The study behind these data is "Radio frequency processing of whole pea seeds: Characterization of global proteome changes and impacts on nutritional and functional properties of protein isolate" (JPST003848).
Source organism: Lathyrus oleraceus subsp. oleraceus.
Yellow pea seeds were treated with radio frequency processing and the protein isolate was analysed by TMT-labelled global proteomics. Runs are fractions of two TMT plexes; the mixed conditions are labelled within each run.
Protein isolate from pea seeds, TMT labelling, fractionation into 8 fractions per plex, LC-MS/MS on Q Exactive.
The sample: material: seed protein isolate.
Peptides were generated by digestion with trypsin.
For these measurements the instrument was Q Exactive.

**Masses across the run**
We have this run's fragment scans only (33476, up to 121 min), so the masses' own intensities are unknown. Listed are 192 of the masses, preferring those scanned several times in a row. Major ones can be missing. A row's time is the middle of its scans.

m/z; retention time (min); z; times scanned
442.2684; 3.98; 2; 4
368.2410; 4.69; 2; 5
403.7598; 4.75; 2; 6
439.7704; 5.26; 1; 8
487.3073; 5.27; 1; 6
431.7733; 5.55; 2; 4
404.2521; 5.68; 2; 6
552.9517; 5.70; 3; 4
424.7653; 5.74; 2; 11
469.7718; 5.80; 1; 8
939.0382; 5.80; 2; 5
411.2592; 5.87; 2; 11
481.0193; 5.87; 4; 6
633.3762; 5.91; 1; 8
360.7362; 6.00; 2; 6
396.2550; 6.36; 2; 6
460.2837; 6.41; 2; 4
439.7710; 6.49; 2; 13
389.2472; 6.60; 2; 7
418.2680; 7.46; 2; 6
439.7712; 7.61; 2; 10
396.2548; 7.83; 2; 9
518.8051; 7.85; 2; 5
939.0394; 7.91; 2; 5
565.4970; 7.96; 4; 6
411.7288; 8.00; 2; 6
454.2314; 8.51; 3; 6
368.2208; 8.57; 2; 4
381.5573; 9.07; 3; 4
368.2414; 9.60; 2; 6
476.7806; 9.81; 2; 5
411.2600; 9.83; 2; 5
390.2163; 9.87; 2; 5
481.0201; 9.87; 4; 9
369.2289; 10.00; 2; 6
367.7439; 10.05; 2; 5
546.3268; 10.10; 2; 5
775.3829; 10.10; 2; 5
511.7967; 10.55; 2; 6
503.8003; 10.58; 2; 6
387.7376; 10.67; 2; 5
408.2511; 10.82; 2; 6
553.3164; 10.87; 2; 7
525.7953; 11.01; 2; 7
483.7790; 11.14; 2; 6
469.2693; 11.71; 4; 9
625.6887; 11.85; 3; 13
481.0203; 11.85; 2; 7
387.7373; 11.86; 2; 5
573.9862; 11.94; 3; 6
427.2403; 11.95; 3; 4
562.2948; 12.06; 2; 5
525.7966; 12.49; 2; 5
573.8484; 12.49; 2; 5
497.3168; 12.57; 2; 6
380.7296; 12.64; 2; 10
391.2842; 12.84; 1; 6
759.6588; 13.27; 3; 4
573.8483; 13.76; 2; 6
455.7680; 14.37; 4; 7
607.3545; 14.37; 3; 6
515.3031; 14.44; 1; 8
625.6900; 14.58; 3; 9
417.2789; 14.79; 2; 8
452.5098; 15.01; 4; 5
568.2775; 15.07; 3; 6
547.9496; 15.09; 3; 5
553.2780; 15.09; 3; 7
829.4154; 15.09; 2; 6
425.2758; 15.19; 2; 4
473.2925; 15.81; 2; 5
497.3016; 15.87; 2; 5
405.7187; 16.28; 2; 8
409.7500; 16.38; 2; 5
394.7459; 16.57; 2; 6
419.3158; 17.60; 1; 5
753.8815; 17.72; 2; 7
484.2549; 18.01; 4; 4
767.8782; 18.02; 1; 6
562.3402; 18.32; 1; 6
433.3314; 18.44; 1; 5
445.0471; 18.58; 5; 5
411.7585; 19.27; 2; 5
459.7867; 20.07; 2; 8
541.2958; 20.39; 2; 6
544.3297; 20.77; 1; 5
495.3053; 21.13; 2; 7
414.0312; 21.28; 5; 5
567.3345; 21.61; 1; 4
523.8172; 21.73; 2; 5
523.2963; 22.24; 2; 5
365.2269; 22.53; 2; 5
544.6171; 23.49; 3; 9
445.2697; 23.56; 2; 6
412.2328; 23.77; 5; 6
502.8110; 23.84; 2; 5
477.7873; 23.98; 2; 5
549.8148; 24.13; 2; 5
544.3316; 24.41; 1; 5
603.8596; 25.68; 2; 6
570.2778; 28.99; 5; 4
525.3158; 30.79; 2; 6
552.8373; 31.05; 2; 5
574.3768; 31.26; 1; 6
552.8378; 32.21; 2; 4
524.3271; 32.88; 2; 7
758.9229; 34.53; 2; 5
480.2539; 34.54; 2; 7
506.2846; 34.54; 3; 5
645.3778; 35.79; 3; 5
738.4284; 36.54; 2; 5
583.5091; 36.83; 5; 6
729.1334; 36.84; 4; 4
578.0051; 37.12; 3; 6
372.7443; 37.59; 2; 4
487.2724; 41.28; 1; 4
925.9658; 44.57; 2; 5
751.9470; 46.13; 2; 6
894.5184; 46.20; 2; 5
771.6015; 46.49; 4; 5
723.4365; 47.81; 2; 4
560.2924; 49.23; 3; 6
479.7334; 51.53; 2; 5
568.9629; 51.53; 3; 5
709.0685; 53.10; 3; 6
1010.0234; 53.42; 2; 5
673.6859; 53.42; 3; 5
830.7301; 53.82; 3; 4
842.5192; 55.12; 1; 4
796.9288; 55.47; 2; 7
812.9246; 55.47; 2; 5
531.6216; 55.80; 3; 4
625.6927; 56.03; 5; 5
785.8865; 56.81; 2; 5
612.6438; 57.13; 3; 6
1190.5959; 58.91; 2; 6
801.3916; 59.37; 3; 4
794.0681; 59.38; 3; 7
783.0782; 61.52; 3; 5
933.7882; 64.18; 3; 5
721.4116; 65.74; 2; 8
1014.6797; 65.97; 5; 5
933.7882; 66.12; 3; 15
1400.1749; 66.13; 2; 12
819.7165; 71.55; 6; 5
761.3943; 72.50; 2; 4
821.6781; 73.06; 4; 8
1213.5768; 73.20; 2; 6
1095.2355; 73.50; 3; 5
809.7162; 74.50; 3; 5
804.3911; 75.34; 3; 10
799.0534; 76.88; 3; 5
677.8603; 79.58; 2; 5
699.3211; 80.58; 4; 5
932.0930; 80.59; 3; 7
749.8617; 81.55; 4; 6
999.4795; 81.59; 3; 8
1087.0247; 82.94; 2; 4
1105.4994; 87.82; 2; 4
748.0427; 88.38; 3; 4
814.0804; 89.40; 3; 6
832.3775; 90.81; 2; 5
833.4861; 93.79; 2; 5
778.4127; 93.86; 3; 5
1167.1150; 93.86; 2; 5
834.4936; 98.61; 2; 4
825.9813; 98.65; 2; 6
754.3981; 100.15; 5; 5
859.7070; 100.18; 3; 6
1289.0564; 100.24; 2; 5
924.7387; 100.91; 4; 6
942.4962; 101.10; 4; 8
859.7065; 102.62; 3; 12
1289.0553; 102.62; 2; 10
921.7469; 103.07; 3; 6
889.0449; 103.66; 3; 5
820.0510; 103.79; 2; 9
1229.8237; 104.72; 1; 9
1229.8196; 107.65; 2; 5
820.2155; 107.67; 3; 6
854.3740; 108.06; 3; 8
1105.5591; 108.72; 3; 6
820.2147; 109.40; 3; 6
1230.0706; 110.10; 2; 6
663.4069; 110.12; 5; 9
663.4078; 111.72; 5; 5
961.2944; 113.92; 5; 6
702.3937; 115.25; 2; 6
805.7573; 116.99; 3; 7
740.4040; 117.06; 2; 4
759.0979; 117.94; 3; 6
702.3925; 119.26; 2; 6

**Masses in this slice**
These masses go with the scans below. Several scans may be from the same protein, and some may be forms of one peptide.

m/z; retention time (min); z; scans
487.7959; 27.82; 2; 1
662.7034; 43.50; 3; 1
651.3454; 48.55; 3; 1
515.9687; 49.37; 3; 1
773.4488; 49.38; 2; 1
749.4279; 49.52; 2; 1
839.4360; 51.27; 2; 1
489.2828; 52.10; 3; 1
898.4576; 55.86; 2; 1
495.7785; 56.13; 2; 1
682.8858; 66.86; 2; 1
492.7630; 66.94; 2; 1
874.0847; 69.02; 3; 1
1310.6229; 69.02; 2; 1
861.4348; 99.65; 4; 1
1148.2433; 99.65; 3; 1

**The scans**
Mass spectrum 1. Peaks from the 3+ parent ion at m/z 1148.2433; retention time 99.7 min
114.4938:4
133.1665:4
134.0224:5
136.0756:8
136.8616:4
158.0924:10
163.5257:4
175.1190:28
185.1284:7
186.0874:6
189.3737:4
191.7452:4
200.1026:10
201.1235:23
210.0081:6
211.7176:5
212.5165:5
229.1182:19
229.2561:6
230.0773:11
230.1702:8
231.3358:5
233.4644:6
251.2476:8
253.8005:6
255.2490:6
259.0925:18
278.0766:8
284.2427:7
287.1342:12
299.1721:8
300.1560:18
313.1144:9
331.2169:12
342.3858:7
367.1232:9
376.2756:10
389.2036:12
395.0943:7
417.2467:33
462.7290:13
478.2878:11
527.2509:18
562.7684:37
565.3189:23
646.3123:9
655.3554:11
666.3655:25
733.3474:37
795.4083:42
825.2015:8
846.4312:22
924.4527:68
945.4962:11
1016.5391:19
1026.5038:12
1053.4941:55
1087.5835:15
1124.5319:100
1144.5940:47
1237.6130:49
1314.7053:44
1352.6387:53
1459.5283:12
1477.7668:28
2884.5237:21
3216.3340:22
Proposed peptide: (tmt)-TFSTEEEAIDLANDTVYGLGAAVISNDLER
Assignment confidence: 99%
Ion assignments:
m/z 136.0756: Imm-Y
m/z 158.0924: y1-NH3
m/z 175.1190: y1
m/z 185.1284: AI internal
m/z 186.0874: AN internal
m/z 200.1026: GAA internal
m/z 201.1235: TV internal
m/z 229.1182: ID internal
m/z 230.0773: ND internal
m/z 230.1702: whole tag
m/z 259.0925: EE internal
m/z 287.1342: y2-NH3
m/z 299.1721: LAN internal
m/z 300.1560: AID internal
m/z 331.2169: b1
m/z 417.2467: y3
m/z 478.2878: b2
m/z 565.3189: b3
m/z 646.3123: y5
m/z 666.3655: b4
m/z 733.3474: y6
m/z 795.4083: b5
m/z 846.4312: y7
m/z 924.4527: b6
m/z 945.4962: y8
m/z 1016.5391: y9
m/z 1053.4941: b7
m/z 1087.5835: y10
m/z 1124.5319: b8
m/z 1144.5940: y11
m/z 1237.6130: b9
m/z 1314.7053: y13
m/z 1352.6387: b10
m/z 1477.7668: y14

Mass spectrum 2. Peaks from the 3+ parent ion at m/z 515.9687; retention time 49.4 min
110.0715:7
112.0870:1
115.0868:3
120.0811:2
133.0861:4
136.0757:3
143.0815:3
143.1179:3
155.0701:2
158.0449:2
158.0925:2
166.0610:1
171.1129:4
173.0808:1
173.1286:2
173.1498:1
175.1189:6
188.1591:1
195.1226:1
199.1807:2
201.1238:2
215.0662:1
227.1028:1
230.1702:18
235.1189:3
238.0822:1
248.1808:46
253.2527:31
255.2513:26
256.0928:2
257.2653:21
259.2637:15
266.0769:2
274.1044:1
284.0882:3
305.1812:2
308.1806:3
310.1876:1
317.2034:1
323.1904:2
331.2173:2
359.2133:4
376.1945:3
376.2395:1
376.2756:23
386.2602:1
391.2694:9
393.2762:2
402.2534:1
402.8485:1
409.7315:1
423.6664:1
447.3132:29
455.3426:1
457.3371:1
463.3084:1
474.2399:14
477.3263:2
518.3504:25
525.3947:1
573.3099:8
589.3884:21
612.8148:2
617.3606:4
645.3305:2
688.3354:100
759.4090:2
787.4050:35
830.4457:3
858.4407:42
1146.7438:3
Proposed peptide: (tmt)-EDVDVAVAAAK(tmt)
Assignment confidence: 99%
Ion assignments:
m/z 115.0868: AA-CO internal
m/z 143.0815: AA internal
m/z 143.1179: VA-CO internal
m/z 171.1129: VA internal
m/z 230.1702: whole tag
m/z 331.2173: a1
m/z 359.2133: b1
m/z 376.2756: y1
m/z 447.3132: y2
m/z 474.2399: b2
m/z 518.3504: y3
m/z 573.3099: b3
m/z 589.3884: y4
m/z 688.3354: b4
m/z 759.4090: a5
m/z 787.4050: b5
m/z 830.4457: a6
m/z 858.4407: b6

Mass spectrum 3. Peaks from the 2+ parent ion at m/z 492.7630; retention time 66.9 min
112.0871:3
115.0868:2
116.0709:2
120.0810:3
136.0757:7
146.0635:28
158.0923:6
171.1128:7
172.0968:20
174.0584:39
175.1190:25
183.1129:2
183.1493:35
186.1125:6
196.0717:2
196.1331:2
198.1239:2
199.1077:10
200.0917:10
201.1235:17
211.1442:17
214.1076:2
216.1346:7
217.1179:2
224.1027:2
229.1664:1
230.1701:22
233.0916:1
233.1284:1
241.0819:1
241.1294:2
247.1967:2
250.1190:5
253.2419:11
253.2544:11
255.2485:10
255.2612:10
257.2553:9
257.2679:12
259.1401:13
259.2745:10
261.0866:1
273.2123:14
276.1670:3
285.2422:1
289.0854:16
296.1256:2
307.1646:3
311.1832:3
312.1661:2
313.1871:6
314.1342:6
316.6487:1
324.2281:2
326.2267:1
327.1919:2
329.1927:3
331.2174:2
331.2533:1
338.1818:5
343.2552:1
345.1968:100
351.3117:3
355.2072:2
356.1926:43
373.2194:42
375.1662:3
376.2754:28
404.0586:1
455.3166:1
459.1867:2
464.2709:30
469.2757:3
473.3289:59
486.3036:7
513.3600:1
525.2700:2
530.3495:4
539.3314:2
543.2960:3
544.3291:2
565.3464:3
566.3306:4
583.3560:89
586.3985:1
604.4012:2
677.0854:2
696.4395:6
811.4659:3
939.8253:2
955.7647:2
Proposed peptide: (ac)-MDIPIPTR
Assignment confidence: 99%
Ion assignments:
m/z 112.0871: Imm-R-NH3
m/z 146.0635: a1
m/z 158.0923: y1-NH3
m/z 174.0584: b1
m/z 175.1190: y1
m/z 259.1401: y2-NH3
m/z 276.1670: y2
m/z 289.0854: b2
m/z 324.2281: IPI internal
m/z 355.2072: y3-H2O
m/z 356.1926: y3-NH3
m/z 373.2194: y3
m/z 469.2757: y4-NH3
m/z 486.3036: y4
m/z 565.3464: y5-H2O
m/z 566.3306: y5-NH3
m/z 583.3560: y5
m/z 696.4395: y6
m/z 811.4659: y7

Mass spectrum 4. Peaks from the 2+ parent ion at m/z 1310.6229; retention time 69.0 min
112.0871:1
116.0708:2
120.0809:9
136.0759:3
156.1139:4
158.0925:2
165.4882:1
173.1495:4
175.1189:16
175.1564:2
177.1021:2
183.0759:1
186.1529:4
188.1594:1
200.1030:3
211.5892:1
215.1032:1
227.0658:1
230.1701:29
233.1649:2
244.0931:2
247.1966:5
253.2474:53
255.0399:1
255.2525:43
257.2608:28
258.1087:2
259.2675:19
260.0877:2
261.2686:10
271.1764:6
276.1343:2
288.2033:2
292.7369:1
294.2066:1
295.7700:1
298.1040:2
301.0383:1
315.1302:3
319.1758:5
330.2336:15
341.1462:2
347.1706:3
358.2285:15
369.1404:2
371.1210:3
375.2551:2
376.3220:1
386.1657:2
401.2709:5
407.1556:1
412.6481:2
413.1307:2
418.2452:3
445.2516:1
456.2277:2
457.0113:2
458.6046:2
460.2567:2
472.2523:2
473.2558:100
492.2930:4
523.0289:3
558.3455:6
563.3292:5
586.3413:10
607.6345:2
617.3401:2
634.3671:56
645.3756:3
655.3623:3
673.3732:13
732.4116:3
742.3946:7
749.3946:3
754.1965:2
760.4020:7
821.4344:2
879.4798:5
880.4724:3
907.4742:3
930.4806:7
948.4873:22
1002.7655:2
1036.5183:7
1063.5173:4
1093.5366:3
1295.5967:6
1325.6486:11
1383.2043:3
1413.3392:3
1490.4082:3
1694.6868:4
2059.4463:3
Proposed peptide: (tmt)-QDISSFEGSDVYDQADAAGFIR
Assignment confidence: 99%
Ion assignments:
m/z 112.0871: Imm-R-NH3
m/z 120.0809: Imm-F
m/z 136.0759: Imm-Y
m/z 158.0925: y1-NH3
m/z 175.1189: y1
m/z 200.1030: QA internal
m/z 215.1032: DV internal
m/z 230.1701: whole tag
m/z 244.0931: DQ internal
m/z 258.1087: ADA internal
m/z 260.0877: GSD internal
m/z 271.1764: y2-NH3
m/z 276.1343: AGF internal
m/z 288.2033: y2
m/z 315.1302: DQA internal
m/z 330.2336: a1
m/z 347.1706: AAGF internal
m/z 358.2285: b1
m/z 386.1657: QADA internal
m/z 407.1556: YDQ internal
m/z 418.2452: y3-NH3
m/z 456.2277: b2-NH3
m/z 473.2558: b2
m/z 492.2930: y4
m/z 558.3455: a3
m/z 563.3292: y5
m/z 586.3413: b3
m/z 617.3401: y6-NH3
m/z 634.3671: y6
m/z 645.3756: a4
m/z 655.3623: b4-H2O
m/z 673.3732: b4
m/z 732.4116: a5
m/z 742.3946: b5-H2O
m/z 749.3946: y7
m/z 760.4020: b5
m/z 879.4798: a6
m/z 907.4742: b6
m/z 930.4806: y9-H2O
m/z 948.4873: y9
m/z 1036.5183: b7
m/z 1063.5173: y10
m/z 1093.5366: b8
m/z 1295.5967: b10
m/z 1325.6486: y12

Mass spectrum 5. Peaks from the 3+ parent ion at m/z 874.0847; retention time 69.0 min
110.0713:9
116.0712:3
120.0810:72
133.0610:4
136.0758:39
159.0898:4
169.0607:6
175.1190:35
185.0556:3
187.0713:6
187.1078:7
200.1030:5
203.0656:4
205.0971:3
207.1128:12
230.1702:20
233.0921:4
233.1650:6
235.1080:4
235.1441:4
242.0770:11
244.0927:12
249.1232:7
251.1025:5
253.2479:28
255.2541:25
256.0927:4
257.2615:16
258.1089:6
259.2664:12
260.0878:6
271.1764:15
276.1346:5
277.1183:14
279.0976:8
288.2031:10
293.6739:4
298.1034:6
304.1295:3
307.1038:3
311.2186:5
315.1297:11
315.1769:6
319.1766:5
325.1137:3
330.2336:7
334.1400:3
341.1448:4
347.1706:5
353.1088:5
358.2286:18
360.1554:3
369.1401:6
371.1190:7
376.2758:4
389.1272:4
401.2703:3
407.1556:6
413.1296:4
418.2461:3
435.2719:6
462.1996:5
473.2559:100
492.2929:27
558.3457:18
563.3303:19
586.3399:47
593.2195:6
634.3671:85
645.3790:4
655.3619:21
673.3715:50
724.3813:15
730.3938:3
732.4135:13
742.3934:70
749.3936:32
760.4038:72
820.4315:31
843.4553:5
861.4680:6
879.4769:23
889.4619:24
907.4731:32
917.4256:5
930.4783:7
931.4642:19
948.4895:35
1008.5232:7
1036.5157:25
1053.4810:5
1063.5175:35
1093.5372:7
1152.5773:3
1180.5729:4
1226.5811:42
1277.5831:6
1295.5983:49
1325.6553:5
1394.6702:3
The same neutral mass as scan 4, in a different charge state and at about the same time. The peaks in common include that scan's y2, y4, y5, y6, y7, y9, y10 and y12.
Proposed peptide: (tmt)-QDISSFEGSDVYDQADAAGFIR
Assignment confidence: 99%
Ion assignments:
m/z 120.0810: Imm-F
m/z 136.0758: Imm-Y
m/z 169.0607: EG-H2O internal
m/z 175.1190: y1
m/z 185.0556: SD-H2O internal
m/z 187.0713: EG internal
m/z 200.1030: QA internal
m/z 203.0656: SD internal
m/z 205.0971: GF internal
m/z 207.1128: SF-CO internal
m/z 230.1702: whole tag
m/z 235.1080: SF internal
m/z 242.0770: GSD-H2O internal
m/z 244.0927: DQ internal
m/z 249.1232: FE-CO internal
m/z 251.1025: YD-CO internal
m/z 258.1089: ADA internal
m/z 260.0878: GSD internal
m/z 271.1764: y2-NH3
m/z 276.1346: AGF internal
m/z 277.1183: FE internal
m/z 279.0976: YD internal
m/z 288.2031: y2
m/z 315.1297: DQA internal
m/z 330.2336: a1
m/z 334.1400: FEG internal
m/z 347.1706: AAGF internal
m/z 358.2286: b1
m/z 389.1272: EGSD internal
m/z 407.1556: YDQ internal
m/z 418.2461: y3-NH3
m/z 435.2719: y3
m/z 473.2559: b2
m/z 492.2929: y4
m/z 558.3457: a3
m/z 563.3303: y5
m/z 586.3399: b3
m/z 634.3671: y6
m/z 645.3790: a4
m/z 655.3619: b4-H2O
m/z 673.3715: b4
m/z 732.4135: a5
m/z 742.3934: b5-H2O
m/z 749.3936: y7
m/z 760.4038: b5
m/z 820.4315: y8
m/z 879.4769: a6
m/z 889.4619: b6-H2O
m/z 907.4731: b6
m/z 930.4783: y9-H2O
m/z 931.4642: y9-NH3
m/z 948.4895: y9
m/z 1008.5232: a7
m/z 1036.5157: b7
m/z 1063.5175: y10
m/z 1093.5372: b8
m/z 1152.5773: a9
m/z 1180.5729: b9
m/z 1226.5811: y11
m/z 1277.5831: b10-H2O
m/z 1295.5983: b10
m/z 1325.6553: y12
m/z 1394.6702: b11

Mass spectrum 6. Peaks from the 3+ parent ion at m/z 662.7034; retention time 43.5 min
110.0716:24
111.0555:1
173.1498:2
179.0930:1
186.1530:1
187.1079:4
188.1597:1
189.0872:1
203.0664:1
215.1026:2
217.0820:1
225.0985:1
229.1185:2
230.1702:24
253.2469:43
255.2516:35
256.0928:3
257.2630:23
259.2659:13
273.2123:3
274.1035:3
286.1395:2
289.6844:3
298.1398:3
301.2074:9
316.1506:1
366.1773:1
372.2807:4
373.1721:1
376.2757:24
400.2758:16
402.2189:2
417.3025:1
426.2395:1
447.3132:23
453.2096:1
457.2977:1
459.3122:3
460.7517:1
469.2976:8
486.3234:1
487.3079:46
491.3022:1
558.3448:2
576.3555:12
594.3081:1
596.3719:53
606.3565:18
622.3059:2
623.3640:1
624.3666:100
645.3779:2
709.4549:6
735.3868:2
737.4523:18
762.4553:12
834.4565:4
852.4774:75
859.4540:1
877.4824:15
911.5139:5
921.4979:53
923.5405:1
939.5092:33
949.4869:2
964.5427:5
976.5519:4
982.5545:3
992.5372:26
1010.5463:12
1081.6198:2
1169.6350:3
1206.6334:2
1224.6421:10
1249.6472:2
Proposed peptide: no peptide assigned

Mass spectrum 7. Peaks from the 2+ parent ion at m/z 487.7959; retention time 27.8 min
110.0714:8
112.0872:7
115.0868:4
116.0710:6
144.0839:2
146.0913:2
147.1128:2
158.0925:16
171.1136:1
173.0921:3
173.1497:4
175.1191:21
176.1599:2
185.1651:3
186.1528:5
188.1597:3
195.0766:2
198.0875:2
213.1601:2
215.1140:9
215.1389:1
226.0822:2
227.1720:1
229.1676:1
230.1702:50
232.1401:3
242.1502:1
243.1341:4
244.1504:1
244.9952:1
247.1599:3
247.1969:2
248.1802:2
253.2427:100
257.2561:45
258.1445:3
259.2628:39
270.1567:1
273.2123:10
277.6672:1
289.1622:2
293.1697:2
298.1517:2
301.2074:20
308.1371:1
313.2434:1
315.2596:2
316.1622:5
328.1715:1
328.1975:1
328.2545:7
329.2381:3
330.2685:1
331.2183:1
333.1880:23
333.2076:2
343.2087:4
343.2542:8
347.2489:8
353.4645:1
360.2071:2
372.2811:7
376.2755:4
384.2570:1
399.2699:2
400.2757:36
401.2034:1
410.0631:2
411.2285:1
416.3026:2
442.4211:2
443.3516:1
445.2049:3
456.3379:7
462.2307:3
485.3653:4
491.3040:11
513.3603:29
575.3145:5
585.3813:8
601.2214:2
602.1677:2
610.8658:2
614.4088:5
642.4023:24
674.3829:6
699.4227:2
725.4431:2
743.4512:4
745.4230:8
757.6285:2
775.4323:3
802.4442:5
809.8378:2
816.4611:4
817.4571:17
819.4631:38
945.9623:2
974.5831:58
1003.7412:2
Proposed peptide: (tmt)-AVIETGR
Assignment confidence: 99%
Ion assignments:
m/z 112.0872: Imm-R-NH3
m/z 158.0925: y1-NH3
m/z 175.1191: y1
m/z 215.1140: y2-NH3
m/z 230.1702: whole tag
m/z 232.1401: y2
m/z 273.2123: a1
m/z 301.2074: b1
m/z 316.1622: y3-NH3
m/z 333.1880: y3
m/z 372.2811: a2
m/z 400.2757: b2
m/z 401.2034: IETG internal
m/z 445.2049: y4-NH3
m/z 462.2307: y4
m/z 485.3653: a3
m/z 513.3603: b3
m/z 575.3145: y5
m/z 614.4088: a4
m/z 642.4023: b4
m/z 674.3829: y6
m/z 725.4431: b5-H2O
m/z 743.4512: b5
m/z 974.5831: parent

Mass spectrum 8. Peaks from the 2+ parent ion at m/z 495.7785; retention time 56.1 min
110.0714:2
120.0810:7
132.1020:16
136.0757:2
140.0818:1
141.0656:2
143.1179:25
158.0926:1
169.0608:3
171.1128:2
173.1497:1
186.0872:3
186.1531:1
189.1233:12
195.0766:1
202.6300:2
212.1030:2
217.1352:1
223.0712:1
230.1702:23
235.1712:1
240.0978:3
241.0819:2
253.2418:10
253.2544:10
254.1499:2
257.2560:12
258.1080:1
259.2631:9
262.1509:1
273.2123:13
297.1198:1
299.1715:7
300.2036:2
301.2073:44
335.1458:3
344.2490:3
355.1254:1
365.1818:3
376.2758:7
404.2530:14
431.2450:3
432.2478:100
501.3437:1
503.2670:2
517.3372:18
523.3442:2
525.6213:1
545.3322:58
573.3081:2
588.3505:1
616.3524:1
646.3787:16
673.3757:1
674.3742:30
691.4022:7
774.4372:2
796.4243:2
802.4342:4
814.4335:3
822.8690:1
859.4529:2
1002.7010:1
Proposed peptide: (tmt)-AMLEQGI
Assignment confidence: 99%
Ion assignments:
m/z 132.1020: y1
m/z 158.0926: QG-CO internal
m/z 171.1128: y2-H2O
m/z 186.0872: QG internal
m/z 189.1233: y2
m/z 230.1702: whole tag
m/z 240.0978: EQ-H2O internal
m/z 258.1080: EQ internal
m/z 273.2123: a1
m/z 299.1715: y3-H2O
m/z 301.2073: b1
m/z 404.2530: a2
m/z 432.2478: b2
m/z 517.3372: a3
m/z 545.3322: b3
m/z 646.3787: a4
m/z 674.3742: b4
m/z 774.4372: a5
m/z 802.4342: b5
m/z 859.4529: b6

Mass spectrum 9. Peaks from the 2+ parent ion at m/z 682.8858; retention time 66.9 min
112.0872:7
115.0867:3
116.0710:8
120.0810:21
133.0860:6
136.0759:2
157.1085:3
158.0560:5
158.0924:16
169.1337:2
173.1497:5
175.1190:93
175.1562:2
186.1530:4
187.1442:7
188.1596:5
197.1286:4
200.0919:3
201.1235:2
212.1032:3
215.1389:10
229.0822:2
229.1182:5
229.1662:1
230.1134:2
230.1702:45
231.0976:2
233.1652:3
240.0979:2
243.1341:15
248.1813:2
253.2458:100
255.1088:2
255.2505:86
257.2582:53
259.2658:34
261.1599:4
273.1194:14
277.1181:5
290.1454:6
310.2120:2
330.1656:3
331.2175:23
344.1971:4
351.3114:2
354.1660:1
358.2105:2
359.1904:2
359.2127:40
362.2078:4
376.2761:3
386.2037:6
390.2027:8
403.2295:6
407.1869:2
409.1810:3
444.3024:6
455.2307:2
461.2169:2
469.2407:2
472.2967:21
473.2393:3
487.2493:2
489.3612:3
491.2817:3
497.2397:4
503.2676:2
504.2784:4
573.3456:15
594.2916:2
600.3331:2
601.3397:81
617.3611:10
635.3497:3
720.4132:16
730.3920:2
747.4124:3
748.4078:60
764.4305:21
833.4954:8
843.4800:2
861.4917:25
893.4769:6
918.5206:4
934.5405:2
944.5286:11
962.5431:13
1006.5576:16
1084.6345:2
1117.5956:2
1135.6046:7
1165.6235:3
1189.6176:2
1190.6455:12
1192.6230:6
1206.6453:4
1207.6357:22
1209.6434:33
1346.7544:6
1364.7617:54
Proposed peptide: (tmt)-ELEFLTLDR
Assignment confidence: 99%
Ion assignments:
m/z 112.0872: Imm-R-NH3
m/z 120.0810: Imm-F
m/z 157.1085: y1-H2O
m/z 158.0924: y1-NH3
m/z 175.1190: y1
m/z 187.1442: LT-CO internal
m/z 197.1286: LT-H2O internal
m/z 201.1235: LD-CO internal
m/z 215.1389: LT internal
m/z 229.1182: LD internal
m/z 230.1702: whole tag
m/z 233.1652: FL-CO internal
m/z 243.1341: LE internal
m/z 261.1599: FL internal
m/z 273.1194: y2-NH3
m/z 277.1181: EF internal
m/z 290.1454: y2
m/z 330.1656: TLD internal
m/z 331.2175: a1
m/z 344.1971: FLT-H2O internal
m/z 359.2127: b1
m/z 362.2078: FLT internal
m/z 386.2037: y3-NH3
m/z 390.2027: LEF internal
m/z 403.2295: y3
m/z 444.3024: a2
m/z 472.2967: b2
m/z 487.2493: y4-NH3
m/z 504.2784: y4
m/z 573.3456: a3
m/z 600.3331: y5-NH3
m/z 601.3397: b3
m/z 617.3611: y5
m/z 720.4132: a4
m/z 730.3920: b4-H2O
m/z 748.4078: b4
m/z 764.4305: y6
m/z 833.4954: a5
m/z 843.4800: b5-H2O
m/z 861.4917: b5
m/z 893.4769: y7
m/z 934.5405: a6
m/z 944.5286: b6-H2O
m/z 962.5431: b6
m/z 1006.5576: y8
m/z 1190.6455: b8
m/z 1364.7617: parent

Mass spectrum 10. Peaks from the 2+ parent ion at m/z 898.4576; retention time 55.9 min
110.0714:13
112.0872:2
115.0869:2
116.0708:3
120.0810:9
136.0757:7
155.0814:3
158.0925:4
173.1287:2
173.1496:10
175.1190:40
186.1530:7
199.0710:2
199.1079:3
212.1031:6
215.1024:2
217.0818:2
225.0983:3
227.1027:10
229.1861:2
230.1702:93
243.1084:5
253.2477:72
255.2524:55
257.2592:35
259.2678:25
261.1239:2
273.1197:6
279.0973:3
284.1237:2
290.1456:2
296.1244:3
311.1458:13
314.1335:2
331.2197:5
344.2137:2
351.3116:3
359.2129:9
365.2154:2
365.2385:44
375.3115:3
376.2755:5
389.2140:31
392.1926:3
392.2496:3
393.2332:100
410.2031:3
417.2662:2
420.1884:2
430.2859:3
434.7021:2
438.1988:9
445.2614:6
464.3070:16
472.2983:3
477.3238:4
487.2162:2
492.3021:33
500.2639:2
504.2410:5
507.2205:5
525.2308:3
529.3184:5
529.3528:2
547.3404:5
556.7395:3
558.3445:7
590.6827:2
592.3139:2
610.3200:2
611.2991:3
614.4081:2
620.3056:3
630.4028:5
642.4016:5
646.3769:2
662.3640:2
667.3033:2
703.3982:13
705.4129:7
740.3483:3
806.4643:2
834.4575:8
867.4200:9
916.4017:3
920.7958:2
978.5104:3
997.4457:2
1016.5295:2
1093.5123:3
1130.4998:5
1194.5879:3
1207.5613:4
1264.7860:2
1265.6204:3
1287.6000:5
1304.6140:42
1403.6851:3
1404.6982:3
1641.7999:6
Proposed peptide: (tmt)-YVPGGPESIYDVDR
Assignment confidence: 99%
Ion assignments:
m/z 112.0872: Imm-R-NH3
m/z 136.0757: Imm-Y
m/z 158.0925: y1-NH3
m/z 175.1190: y1
m/z 212.1031: PGG internal
m/z 230.1702: whole tag
m/z 273.1197: y2-NH3
m/z 284.1237: GPE internal
m/z 290.1456: y2
m/z 296.1244: PES-H2O internal
m/z 314.1335: PES internal
m/z 365.2385: a1
m/z 389.2140: y3
m/z 393.2332: b1
m/z 438.1988: PGGPE internal
m/z 464.3070: a2
m/z 487.2162: y4-NH3
m/z 492.3021: b2
m/z 504.2410: y4
m/z 525.2308: PGGPES internal
m/z 646.3769: b4
m/z 667.3033: y5
m/z 703.3982: b5
m/z 867.4200: y7
m/z 1016.5295: b8
m/z 1093.5123: y9
m/z 1207.5613: y11
m/z 1304.6140: y12
m/z 1403.6851: y13
m/z 1404.6982: y13+i

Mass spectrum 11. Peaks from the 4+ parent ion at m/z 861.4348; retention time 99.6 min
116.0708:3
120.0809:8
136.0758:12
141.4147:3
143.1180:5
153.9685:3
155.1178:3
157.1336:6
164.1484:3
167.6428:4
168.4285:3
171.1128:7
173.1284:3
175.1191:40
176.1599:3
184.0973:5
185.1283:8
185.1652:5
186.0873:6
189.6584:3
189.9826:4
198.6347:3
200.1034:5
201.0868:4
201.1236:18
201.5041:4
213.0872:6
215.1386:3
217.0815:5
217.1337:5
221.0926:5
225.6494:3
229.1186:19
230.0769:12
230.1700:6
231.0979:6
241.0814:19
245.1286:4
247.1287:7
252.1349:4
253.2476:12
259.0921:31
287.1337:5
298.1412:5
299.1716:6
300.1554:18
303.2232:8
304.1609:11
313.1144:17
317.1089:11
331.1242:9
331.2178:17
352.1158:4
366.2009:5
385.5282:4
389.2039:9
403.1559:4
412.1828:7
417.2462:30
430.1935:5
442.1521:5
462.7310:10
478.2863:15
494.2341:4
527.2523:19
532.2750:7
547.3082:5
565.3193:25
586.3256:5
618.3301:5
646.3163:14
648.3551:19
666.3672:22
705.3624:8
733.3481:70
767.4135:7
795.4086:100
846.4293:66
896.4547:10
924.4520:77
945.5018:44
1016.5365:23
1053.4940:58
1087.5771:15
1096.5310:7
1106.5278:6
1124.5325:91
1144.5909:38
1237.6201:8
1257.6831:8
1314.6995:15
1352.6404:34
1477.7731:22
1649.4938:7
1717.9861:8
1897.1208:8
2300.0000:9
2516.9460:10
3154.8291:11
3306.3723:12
Same neutral mass as scan 1, in a different charge state and at about the same time. The peaks in common include that scan's y6, y7, y8, y9, y10, y11, y13 and y14.
Proposed peptide: (tmt)-TFSTEEEAIDLANDTVYGLGAAVISNDLER
Assignment confidence: 99%
Ion assignments:
m/z 120.0809: Imm-F
m/z 136.0758: Imm-Y
m/z 143.1180: GL-CO internal
m/z 157.1336: AI-CO internal
m/z 171.1128: GL internal
m/z 173.1284: TV-CO internal
m/z 175.1191: y1
m/z 185.1283: AI internal
m/z 186.0873: AN internal
m/z 200.1034: GAA internal
m/z 201.0868: EA internal
m/z 201.1236: TV internal
m/z 213.0872: TE-H2O internal
m/z 217.0815: DT internal
m/z 221.0926: YG internal
m/z 229.1186: ID internal
m/z 230.0769: ND internal
m/z 230.1700: whole tag
m/z 231.0979: TE internal
m/z 241.0814: EE-H2O internal
m/z 259.0921: EE internal
m/z 287.1337: y2-NH3
m/z 299.1716: LAN internal
m/z 300.1554: AID internal
m/z 303.2232: a1
m/z 304.1609: y2
m/z 313.1144: NDT-H2O internal
m/z 317.1089: SND internal
m/z 331.1242: NDT internal
m/z 331.2178: b1
m/z 417.2462: y3
m/z 430.1935: NDTV internal
m/z 478.2863: b2
m/z 532.2750: y4
m/z 547.3082: b3-H2O
m/z 565.3193: b3
m/z 646.3163: y5
m/z 648.3551: b4-H2O
m/z 666.3672: b4
m/z 733.3481: y6
m/z 767.4135: a5
m/z 795.4086: b5
m/z 846.4293: y7
m/z 896.4547: a6
m/z 924.4520: b6
m/z 945.5018: y8
m/z 1016.5365: y9
m/z 1053.4940: b7
m/z 1087.5771: y10
m/z 1096.5310: a8
m/z 1106.5278: b8-H2O
m/z 1124.5325: b8
m/z 1144.5909: y11
m/z 1237.6201: b9
m/z 1257.6831: y12
m/z 1314.6995: y13
m/z 1352.6404: b10
m/z 1477.7731: y14

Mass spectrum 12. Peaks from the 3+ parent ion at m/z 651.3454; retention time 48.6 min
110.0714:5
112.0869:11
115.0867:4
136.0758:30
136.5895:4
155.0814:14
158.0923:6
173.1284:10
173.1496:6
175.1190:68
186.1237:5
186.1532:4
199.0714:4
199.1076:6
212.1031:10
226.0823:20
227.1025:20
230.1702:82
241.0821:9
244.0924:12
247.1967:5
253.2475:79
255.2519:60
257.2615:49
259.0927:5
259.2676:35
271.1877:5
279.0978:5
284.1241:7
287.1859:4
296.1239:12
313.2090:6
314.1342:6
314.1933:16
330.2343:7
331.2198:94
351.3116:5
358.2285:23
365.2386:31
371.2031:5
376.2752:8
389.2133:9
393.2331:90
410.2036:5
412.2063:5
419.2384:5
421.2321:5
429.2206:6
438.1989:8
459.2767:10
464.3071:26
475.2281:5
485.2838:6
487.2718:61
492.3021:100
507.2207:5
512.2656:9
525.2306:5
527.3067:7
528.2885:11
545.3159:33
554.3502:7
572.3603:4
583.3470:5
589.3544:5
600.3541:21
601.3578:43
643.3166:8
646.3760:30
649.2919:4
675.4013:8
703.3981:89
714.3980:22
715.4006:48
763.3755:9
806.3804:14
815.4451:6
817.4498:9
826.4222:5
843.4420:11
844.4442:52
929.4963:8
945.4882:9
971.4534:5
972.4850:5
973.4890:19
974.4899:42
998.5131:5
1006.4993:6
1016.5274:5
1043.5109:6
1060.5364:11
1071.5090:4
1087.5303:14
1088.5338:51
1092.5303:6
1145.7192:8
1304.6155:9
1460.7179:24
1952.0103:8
Compared with scan 10, this peptide measures about 156.11 Da heavier. Recurring here: that scan's b1, b2, b4, b5, b8 and y1. Shifted by that mass: that scan's y3 to 545.3159 (y4 here), y12 to 1460.7179 (y13 here).
Proposed peptide: (tmt)-YVPGGPESIYDVDRR
Assignment confidence: 90%
Ion assignments:
m/z 112.0869: Imm-R-NH3
m/z 136.0758: Imm-Y
m/z 158.0923: y1-NH3
m/z 175.1190: y1
m/z 212.1031: PGG internal
m/z 230.1702: whole tag
m/z 284.1241: GPE internal
m/z 296.1239: PES-H2O internal
m/z 313.2090: y2-H2O
m/z 314.1342: PES internal
m/z 314.1933: y2-NH3
m/z 331.2198: y2
m/z 365.2386: a1
m/z 371.2031: VDR internal
m/z 393.2331: b1
m/z 412.2063: y6(2+)
m/z 429.2206: y3-NH3
m/z 438.1989: PGGPE internal
m/z 464.3071: a2
m/z 492.3021: b2
m/z 512.2656: y8(2+)
m/z 525.2306: PGGPES internal
m/z 527.3067: y4-H2O
m/z 528.2885: y4-NH3
m/z 545.3159: y4
m/z 589.3544: b3
m/z 643.3166: y5-NH3
m/z 646.3760: b4
m/z 675.4013: a5
m/z 703.3981: b5
m/z 806.3804: y6-NH3
m/z 929.4963: b7
m/z 998.5131: b8-H2O
m/z 1006.4993: y8-NH3
m/z 1016.5274: b8
m/z 1460.7179: y13
m/z 1952.0103: parent

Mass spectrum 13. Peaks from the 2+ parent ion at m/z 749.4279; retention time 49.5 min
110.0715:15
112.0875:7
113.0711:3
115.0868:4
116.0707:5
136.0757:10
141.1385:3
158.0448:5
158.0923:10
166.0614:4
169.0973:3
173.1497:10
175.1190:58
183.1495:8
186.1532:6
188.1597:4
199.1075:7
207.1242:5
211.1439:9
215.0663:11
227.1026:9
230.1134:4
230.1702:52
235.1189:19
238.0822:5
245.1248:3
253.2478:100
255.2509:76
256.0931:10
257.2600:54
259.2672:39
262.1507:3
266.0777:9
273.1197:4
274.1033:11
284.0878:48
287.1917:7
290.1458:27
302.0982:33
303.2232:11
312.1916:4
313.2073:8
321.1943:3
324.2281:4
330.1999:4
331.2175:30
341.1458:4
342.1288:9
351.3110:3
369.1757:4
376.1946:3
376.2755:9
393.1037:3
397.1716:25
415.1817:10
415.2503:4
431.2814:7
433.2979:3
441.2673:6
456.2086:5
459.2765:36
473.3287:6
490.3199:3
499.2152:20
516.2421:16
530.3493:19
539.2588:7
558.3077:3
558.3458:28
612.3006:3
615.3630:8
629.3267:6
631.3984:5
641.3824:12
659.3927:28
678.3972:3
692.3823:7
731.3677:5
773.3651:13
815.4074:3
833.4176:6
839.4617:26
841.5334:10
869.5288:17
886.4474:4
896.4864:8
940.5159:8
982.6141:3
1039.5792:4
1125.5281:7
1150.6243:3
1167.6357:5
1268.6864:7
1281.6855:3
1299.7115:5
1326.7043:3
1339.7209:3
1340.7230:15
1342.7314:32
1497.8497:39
Proposed peptide: (tmt)-TQVTPLLPEDR
Assignment confidence: 99%
Ion assignments:
m/z 112.0875: Imm-R-NH3
m/z 158.0923: y1-NH3
m/z 175.1190: y1
m/z 230.1702: whole tag
m/z 273.1197: y2-NH3
m/z 290.1458: y2
m/z 303.2232: a1
m/z 312.1916: TPL internal
m/z 324.2281: PLL internal
m/z 331.2175: b1
m/z 342.1288: PED internal
m/z 431.2814: a2
m/z 441.2673: b2-H2O
m/z 459.2765: b2
m/z 499.2152: y4-NH3
m/z 516.2421: y4
m/z 530.3493: a3
m/z 558.3458: b3
m/z 612.3006: y5-NH3
m/z 629.3267: y5
m/z 631.3984: a4
m/z 641.3824: b4-H2O
m/z 659.3927: b4
m/z 839.4617: y7
m/z 841.5334: a6
m/z 869.5288: b6
m/z 940.5159: y8
m/z 982.6141: b7
m/z 1039.5792: y9
m/z 1167.6357: y10
m/z 1497.8497: parent

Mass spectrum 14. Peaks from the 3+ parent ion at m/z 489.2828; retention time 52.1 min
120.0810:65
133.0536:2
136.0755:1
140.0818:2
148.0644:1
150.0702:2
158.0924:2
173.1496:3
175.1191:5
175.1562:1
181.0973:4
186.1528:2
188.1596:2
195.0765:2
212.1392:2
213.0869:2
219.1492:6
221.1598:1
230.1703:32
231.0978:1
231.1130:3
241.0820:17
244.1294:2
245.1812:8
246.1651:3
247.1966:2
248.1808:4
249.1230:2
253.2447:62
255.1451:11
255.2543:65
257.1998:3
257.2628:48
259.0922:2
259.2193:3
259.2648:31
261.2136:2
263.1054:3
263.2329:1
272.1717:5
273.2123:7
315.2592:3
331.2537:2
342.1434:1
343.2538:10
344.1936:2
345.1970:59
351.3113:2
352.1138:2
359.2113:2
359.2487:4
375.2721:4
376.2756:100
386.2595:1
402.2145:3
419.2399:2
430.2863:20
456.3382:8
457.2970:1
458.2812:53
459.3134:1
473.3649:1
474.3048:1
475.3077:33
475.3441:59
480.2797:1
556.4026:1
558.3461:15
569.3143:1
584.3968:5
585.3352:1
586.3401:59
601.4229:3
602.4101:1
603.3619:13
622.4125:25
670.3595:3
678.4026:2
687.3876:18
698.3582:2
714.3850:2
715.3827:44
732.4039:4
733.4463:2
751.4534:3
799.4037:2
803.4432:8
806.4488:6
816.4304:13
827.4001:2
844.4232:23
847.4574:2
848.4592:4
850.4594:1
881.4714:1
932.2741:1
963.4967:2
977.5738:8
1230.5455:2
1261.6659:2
Proposed peptide: (tmt)-DLQEEFVK(tmt)
Assignment confidence: 99%
Ion assignments:
m/z 120.0810: Imm-F
m/z 230.1703: whole tag
m/z 231.0978: EE-CO internal
m/z 241.0820: EE-H2O internal
m/z 259.0922: EE internal
m/z 345.1970: b1
m/z 359.2487: y1-NH3
m/z 376.2756: y1
m/z 430.2863: a2
m/z 458.2812: b2
m/z 475.3441: y2
m/z 558.3461: a3
m/z 569.3143: b3-NH3
m/z 586.3401: b3
m/z 622.4125: y3
m/z 687.3876: a4
m/z 698.3582: b4-NH3
m/z 715.3827: b4
m/z 733.4463: y4-H2O
m/z 751.4534: y4
m/z 816.4304: a5
m/z 827.4001: b5-NH3
m/z 844.4232: b5

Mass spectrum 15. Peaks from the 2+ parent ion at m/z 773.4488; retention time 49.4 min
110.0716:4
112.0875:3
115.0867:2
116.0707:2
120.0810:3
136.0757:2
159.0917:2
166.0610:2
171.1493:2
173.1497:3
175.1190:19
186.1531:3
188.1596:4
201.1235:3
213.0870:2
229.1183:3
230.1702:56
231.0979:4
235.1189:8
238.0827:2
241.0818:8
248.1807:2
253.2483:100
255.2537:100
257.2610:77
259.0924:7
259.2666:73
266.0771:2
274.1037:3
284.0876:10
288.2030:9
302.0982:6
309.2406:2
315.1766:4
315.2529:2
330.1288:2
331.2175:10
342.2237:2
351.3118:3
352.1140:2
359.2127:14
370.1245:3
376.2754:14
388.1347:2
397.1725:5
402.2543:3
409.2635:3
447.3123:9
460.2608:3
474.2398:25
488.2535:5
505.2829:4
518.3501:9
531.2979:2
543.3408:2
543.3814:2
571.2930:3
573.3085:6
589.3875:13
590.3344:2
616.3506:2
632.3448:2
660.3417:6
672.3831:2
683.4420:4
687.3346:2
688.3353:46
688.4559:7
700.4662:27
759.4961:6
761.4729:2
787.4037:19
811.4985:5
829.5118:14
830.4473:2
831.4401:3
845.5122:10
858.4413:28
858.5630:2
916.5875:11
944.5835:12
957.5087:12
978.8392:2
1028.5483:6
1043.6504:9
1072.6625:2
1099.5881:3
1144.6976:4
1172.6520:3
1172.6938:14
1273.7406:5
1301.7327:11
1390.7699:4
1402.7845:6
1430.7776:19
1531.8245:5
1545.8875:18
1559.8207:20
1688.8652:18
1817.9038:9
Same neutral mass as scan 2, at another charge and at about the same time. Shared peaks include that scan's b3, b4, b5, b6, y1, y2, y3 and y4.
Proposed peptide: (tmt)-EDVDVAVAAAK(tmt)
Assignment confidence: 99%
Ion assignments:
m/z 230.1702: whole tag
m/z 330.1288: DVD internal
m/z 331.2175: a1
m/z 359.2127: b1
m/z 376.2754: y1
m/z 447.3123: y2
m/z 474.2398: b2
m/z 518.3501: y3
m/z 573.3085: b3
m/z 589.3875: y4
m/z 660.3417: a4
m/z 688.3353: b4
m/z 688.4559: y5
m/z 759.4961: y6
m/z 787.4037: b5
m/z 830.4473: a6
m/z 858.4413: b6
m/z 858.5630: y7
m/z 957.5087: b7
m/z 1028.5483: b8
m/z 1072.6625: y9
m/z 1099.5881: b9
m/z 1545.8875: parent

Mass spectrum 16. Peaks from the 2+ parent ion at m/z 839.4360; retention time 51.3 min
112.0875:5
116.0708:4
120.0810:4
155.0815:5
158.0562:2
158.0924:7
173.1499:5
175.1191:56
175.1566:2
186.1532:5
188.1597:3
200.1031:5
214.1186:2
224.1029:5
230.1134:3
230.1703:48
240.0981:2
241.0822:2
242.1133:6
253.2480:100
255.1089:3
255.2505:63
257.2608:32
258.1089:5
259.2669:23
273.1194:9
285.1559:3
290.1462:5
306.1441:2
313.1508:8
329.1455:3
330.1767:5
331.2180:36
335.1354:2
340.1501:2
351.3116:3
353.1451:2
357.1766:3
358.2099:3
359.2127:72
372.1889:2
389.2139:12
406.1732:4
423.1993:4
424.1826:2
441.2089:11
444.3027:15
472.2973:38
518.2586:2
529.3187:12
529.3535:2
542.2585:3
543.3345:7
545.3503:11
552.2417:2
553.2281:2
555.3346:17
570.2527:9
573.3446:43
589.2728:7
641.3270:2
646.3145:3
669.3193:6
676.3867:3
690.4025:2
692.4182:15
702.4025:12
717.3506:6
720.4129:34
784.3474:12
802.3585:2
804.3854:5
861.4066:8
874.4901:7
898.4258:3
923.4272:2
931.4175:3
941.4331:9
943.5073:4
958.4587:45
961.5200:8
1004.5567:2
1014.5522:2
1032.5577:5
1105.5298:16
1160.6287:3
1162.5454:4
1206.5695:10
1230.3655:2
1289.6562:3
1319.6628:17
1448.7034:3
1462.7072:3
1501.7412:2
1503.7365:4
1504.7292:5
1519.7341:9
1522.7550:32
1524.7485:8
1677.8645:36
Proposed peptide: not identified

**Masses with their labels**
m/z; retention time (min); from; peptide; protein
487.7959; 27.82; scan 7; (tmt)-AVIETGR; oligopeptidase A (A0A9D5BCB2)
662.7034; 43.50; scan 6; unassigned; -
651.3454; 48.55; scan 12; (tmt)-YVPGGPESIYDVDRR; oligopeptidase A (A0A9D5BCB2)
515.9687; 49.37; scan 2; (tmt)-EDVDVAVAAAK(tmt); AMADH2
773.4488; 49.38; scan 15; (tmt)-EDVDVAVAAAK(tmt); AMADH2
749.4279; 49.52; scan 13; (tmt)-TQVTPLLPEDR; oligopeptidase A (A0A9D5BCB2)
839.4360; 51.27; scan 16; unassigned; -
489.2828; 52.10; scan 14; (tmt)-DLQEEFVK(tmt); argininosuccinate synthase (A0A9D4XBQ5)
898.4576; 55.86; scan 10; (tmt)-YVPGGPESIYDVDR; oligopeptidase A (A0A9D5BCB2)
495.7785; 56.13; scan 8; (tmt)-AMLEQGI; argininosuccinate synthase (A0A9D4XBQ5)
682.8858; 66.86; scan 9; (tmt)-ELEFLTLDR; argininosuccinate synthase (A0A9D4XBQ5)
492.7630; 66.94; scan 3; (ac)-MDIPIPTR; AMADH2
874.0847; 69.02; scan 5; (tmt)-QDISSFEGSDVYDQADAAGFIR; argininosuccinate synthase (A0A9D4XBQ5)
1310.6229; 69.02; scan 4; (tmt)-QDISSFEGSDVYDQADAAGFIR; argininosuccinate synthase (A0A9D4XBQ5)
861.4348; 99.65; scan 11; (tmt)-TFSTEEEAIDLANDTVYGLGAAVISNDLER; AMADH2
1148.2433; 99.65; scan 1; (tmt)-TFSTEEEAIDLANDTVYGLGAAVISNDLER; AMADH2

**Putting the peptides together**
- Scans 1, 2, 3, 11 and 15: 3 peptides of Aminoaldehyde dehydrogenase 2, peroxisomal (AMADH2, Q93YB2). These scans cover residues 1-8, 45-55 and 403-432 of its 503 residues.
- Scans 4, 5, 8, 9 and 14: 4 peptides of argininosuccinate synthase (KIW84_042023, A0A9D4XBQ5). These scans cover residues 141-148, 365-373, 441-462 and 472-478 of its 478 residues.
- Scans 7, 10, 12 and 13: 4 peptides of oligopeptidase A (KIW84_023900, A0A9D5BCB2). These scans cover residues 666-680, 685-695 and 739-745 of its 787 residues.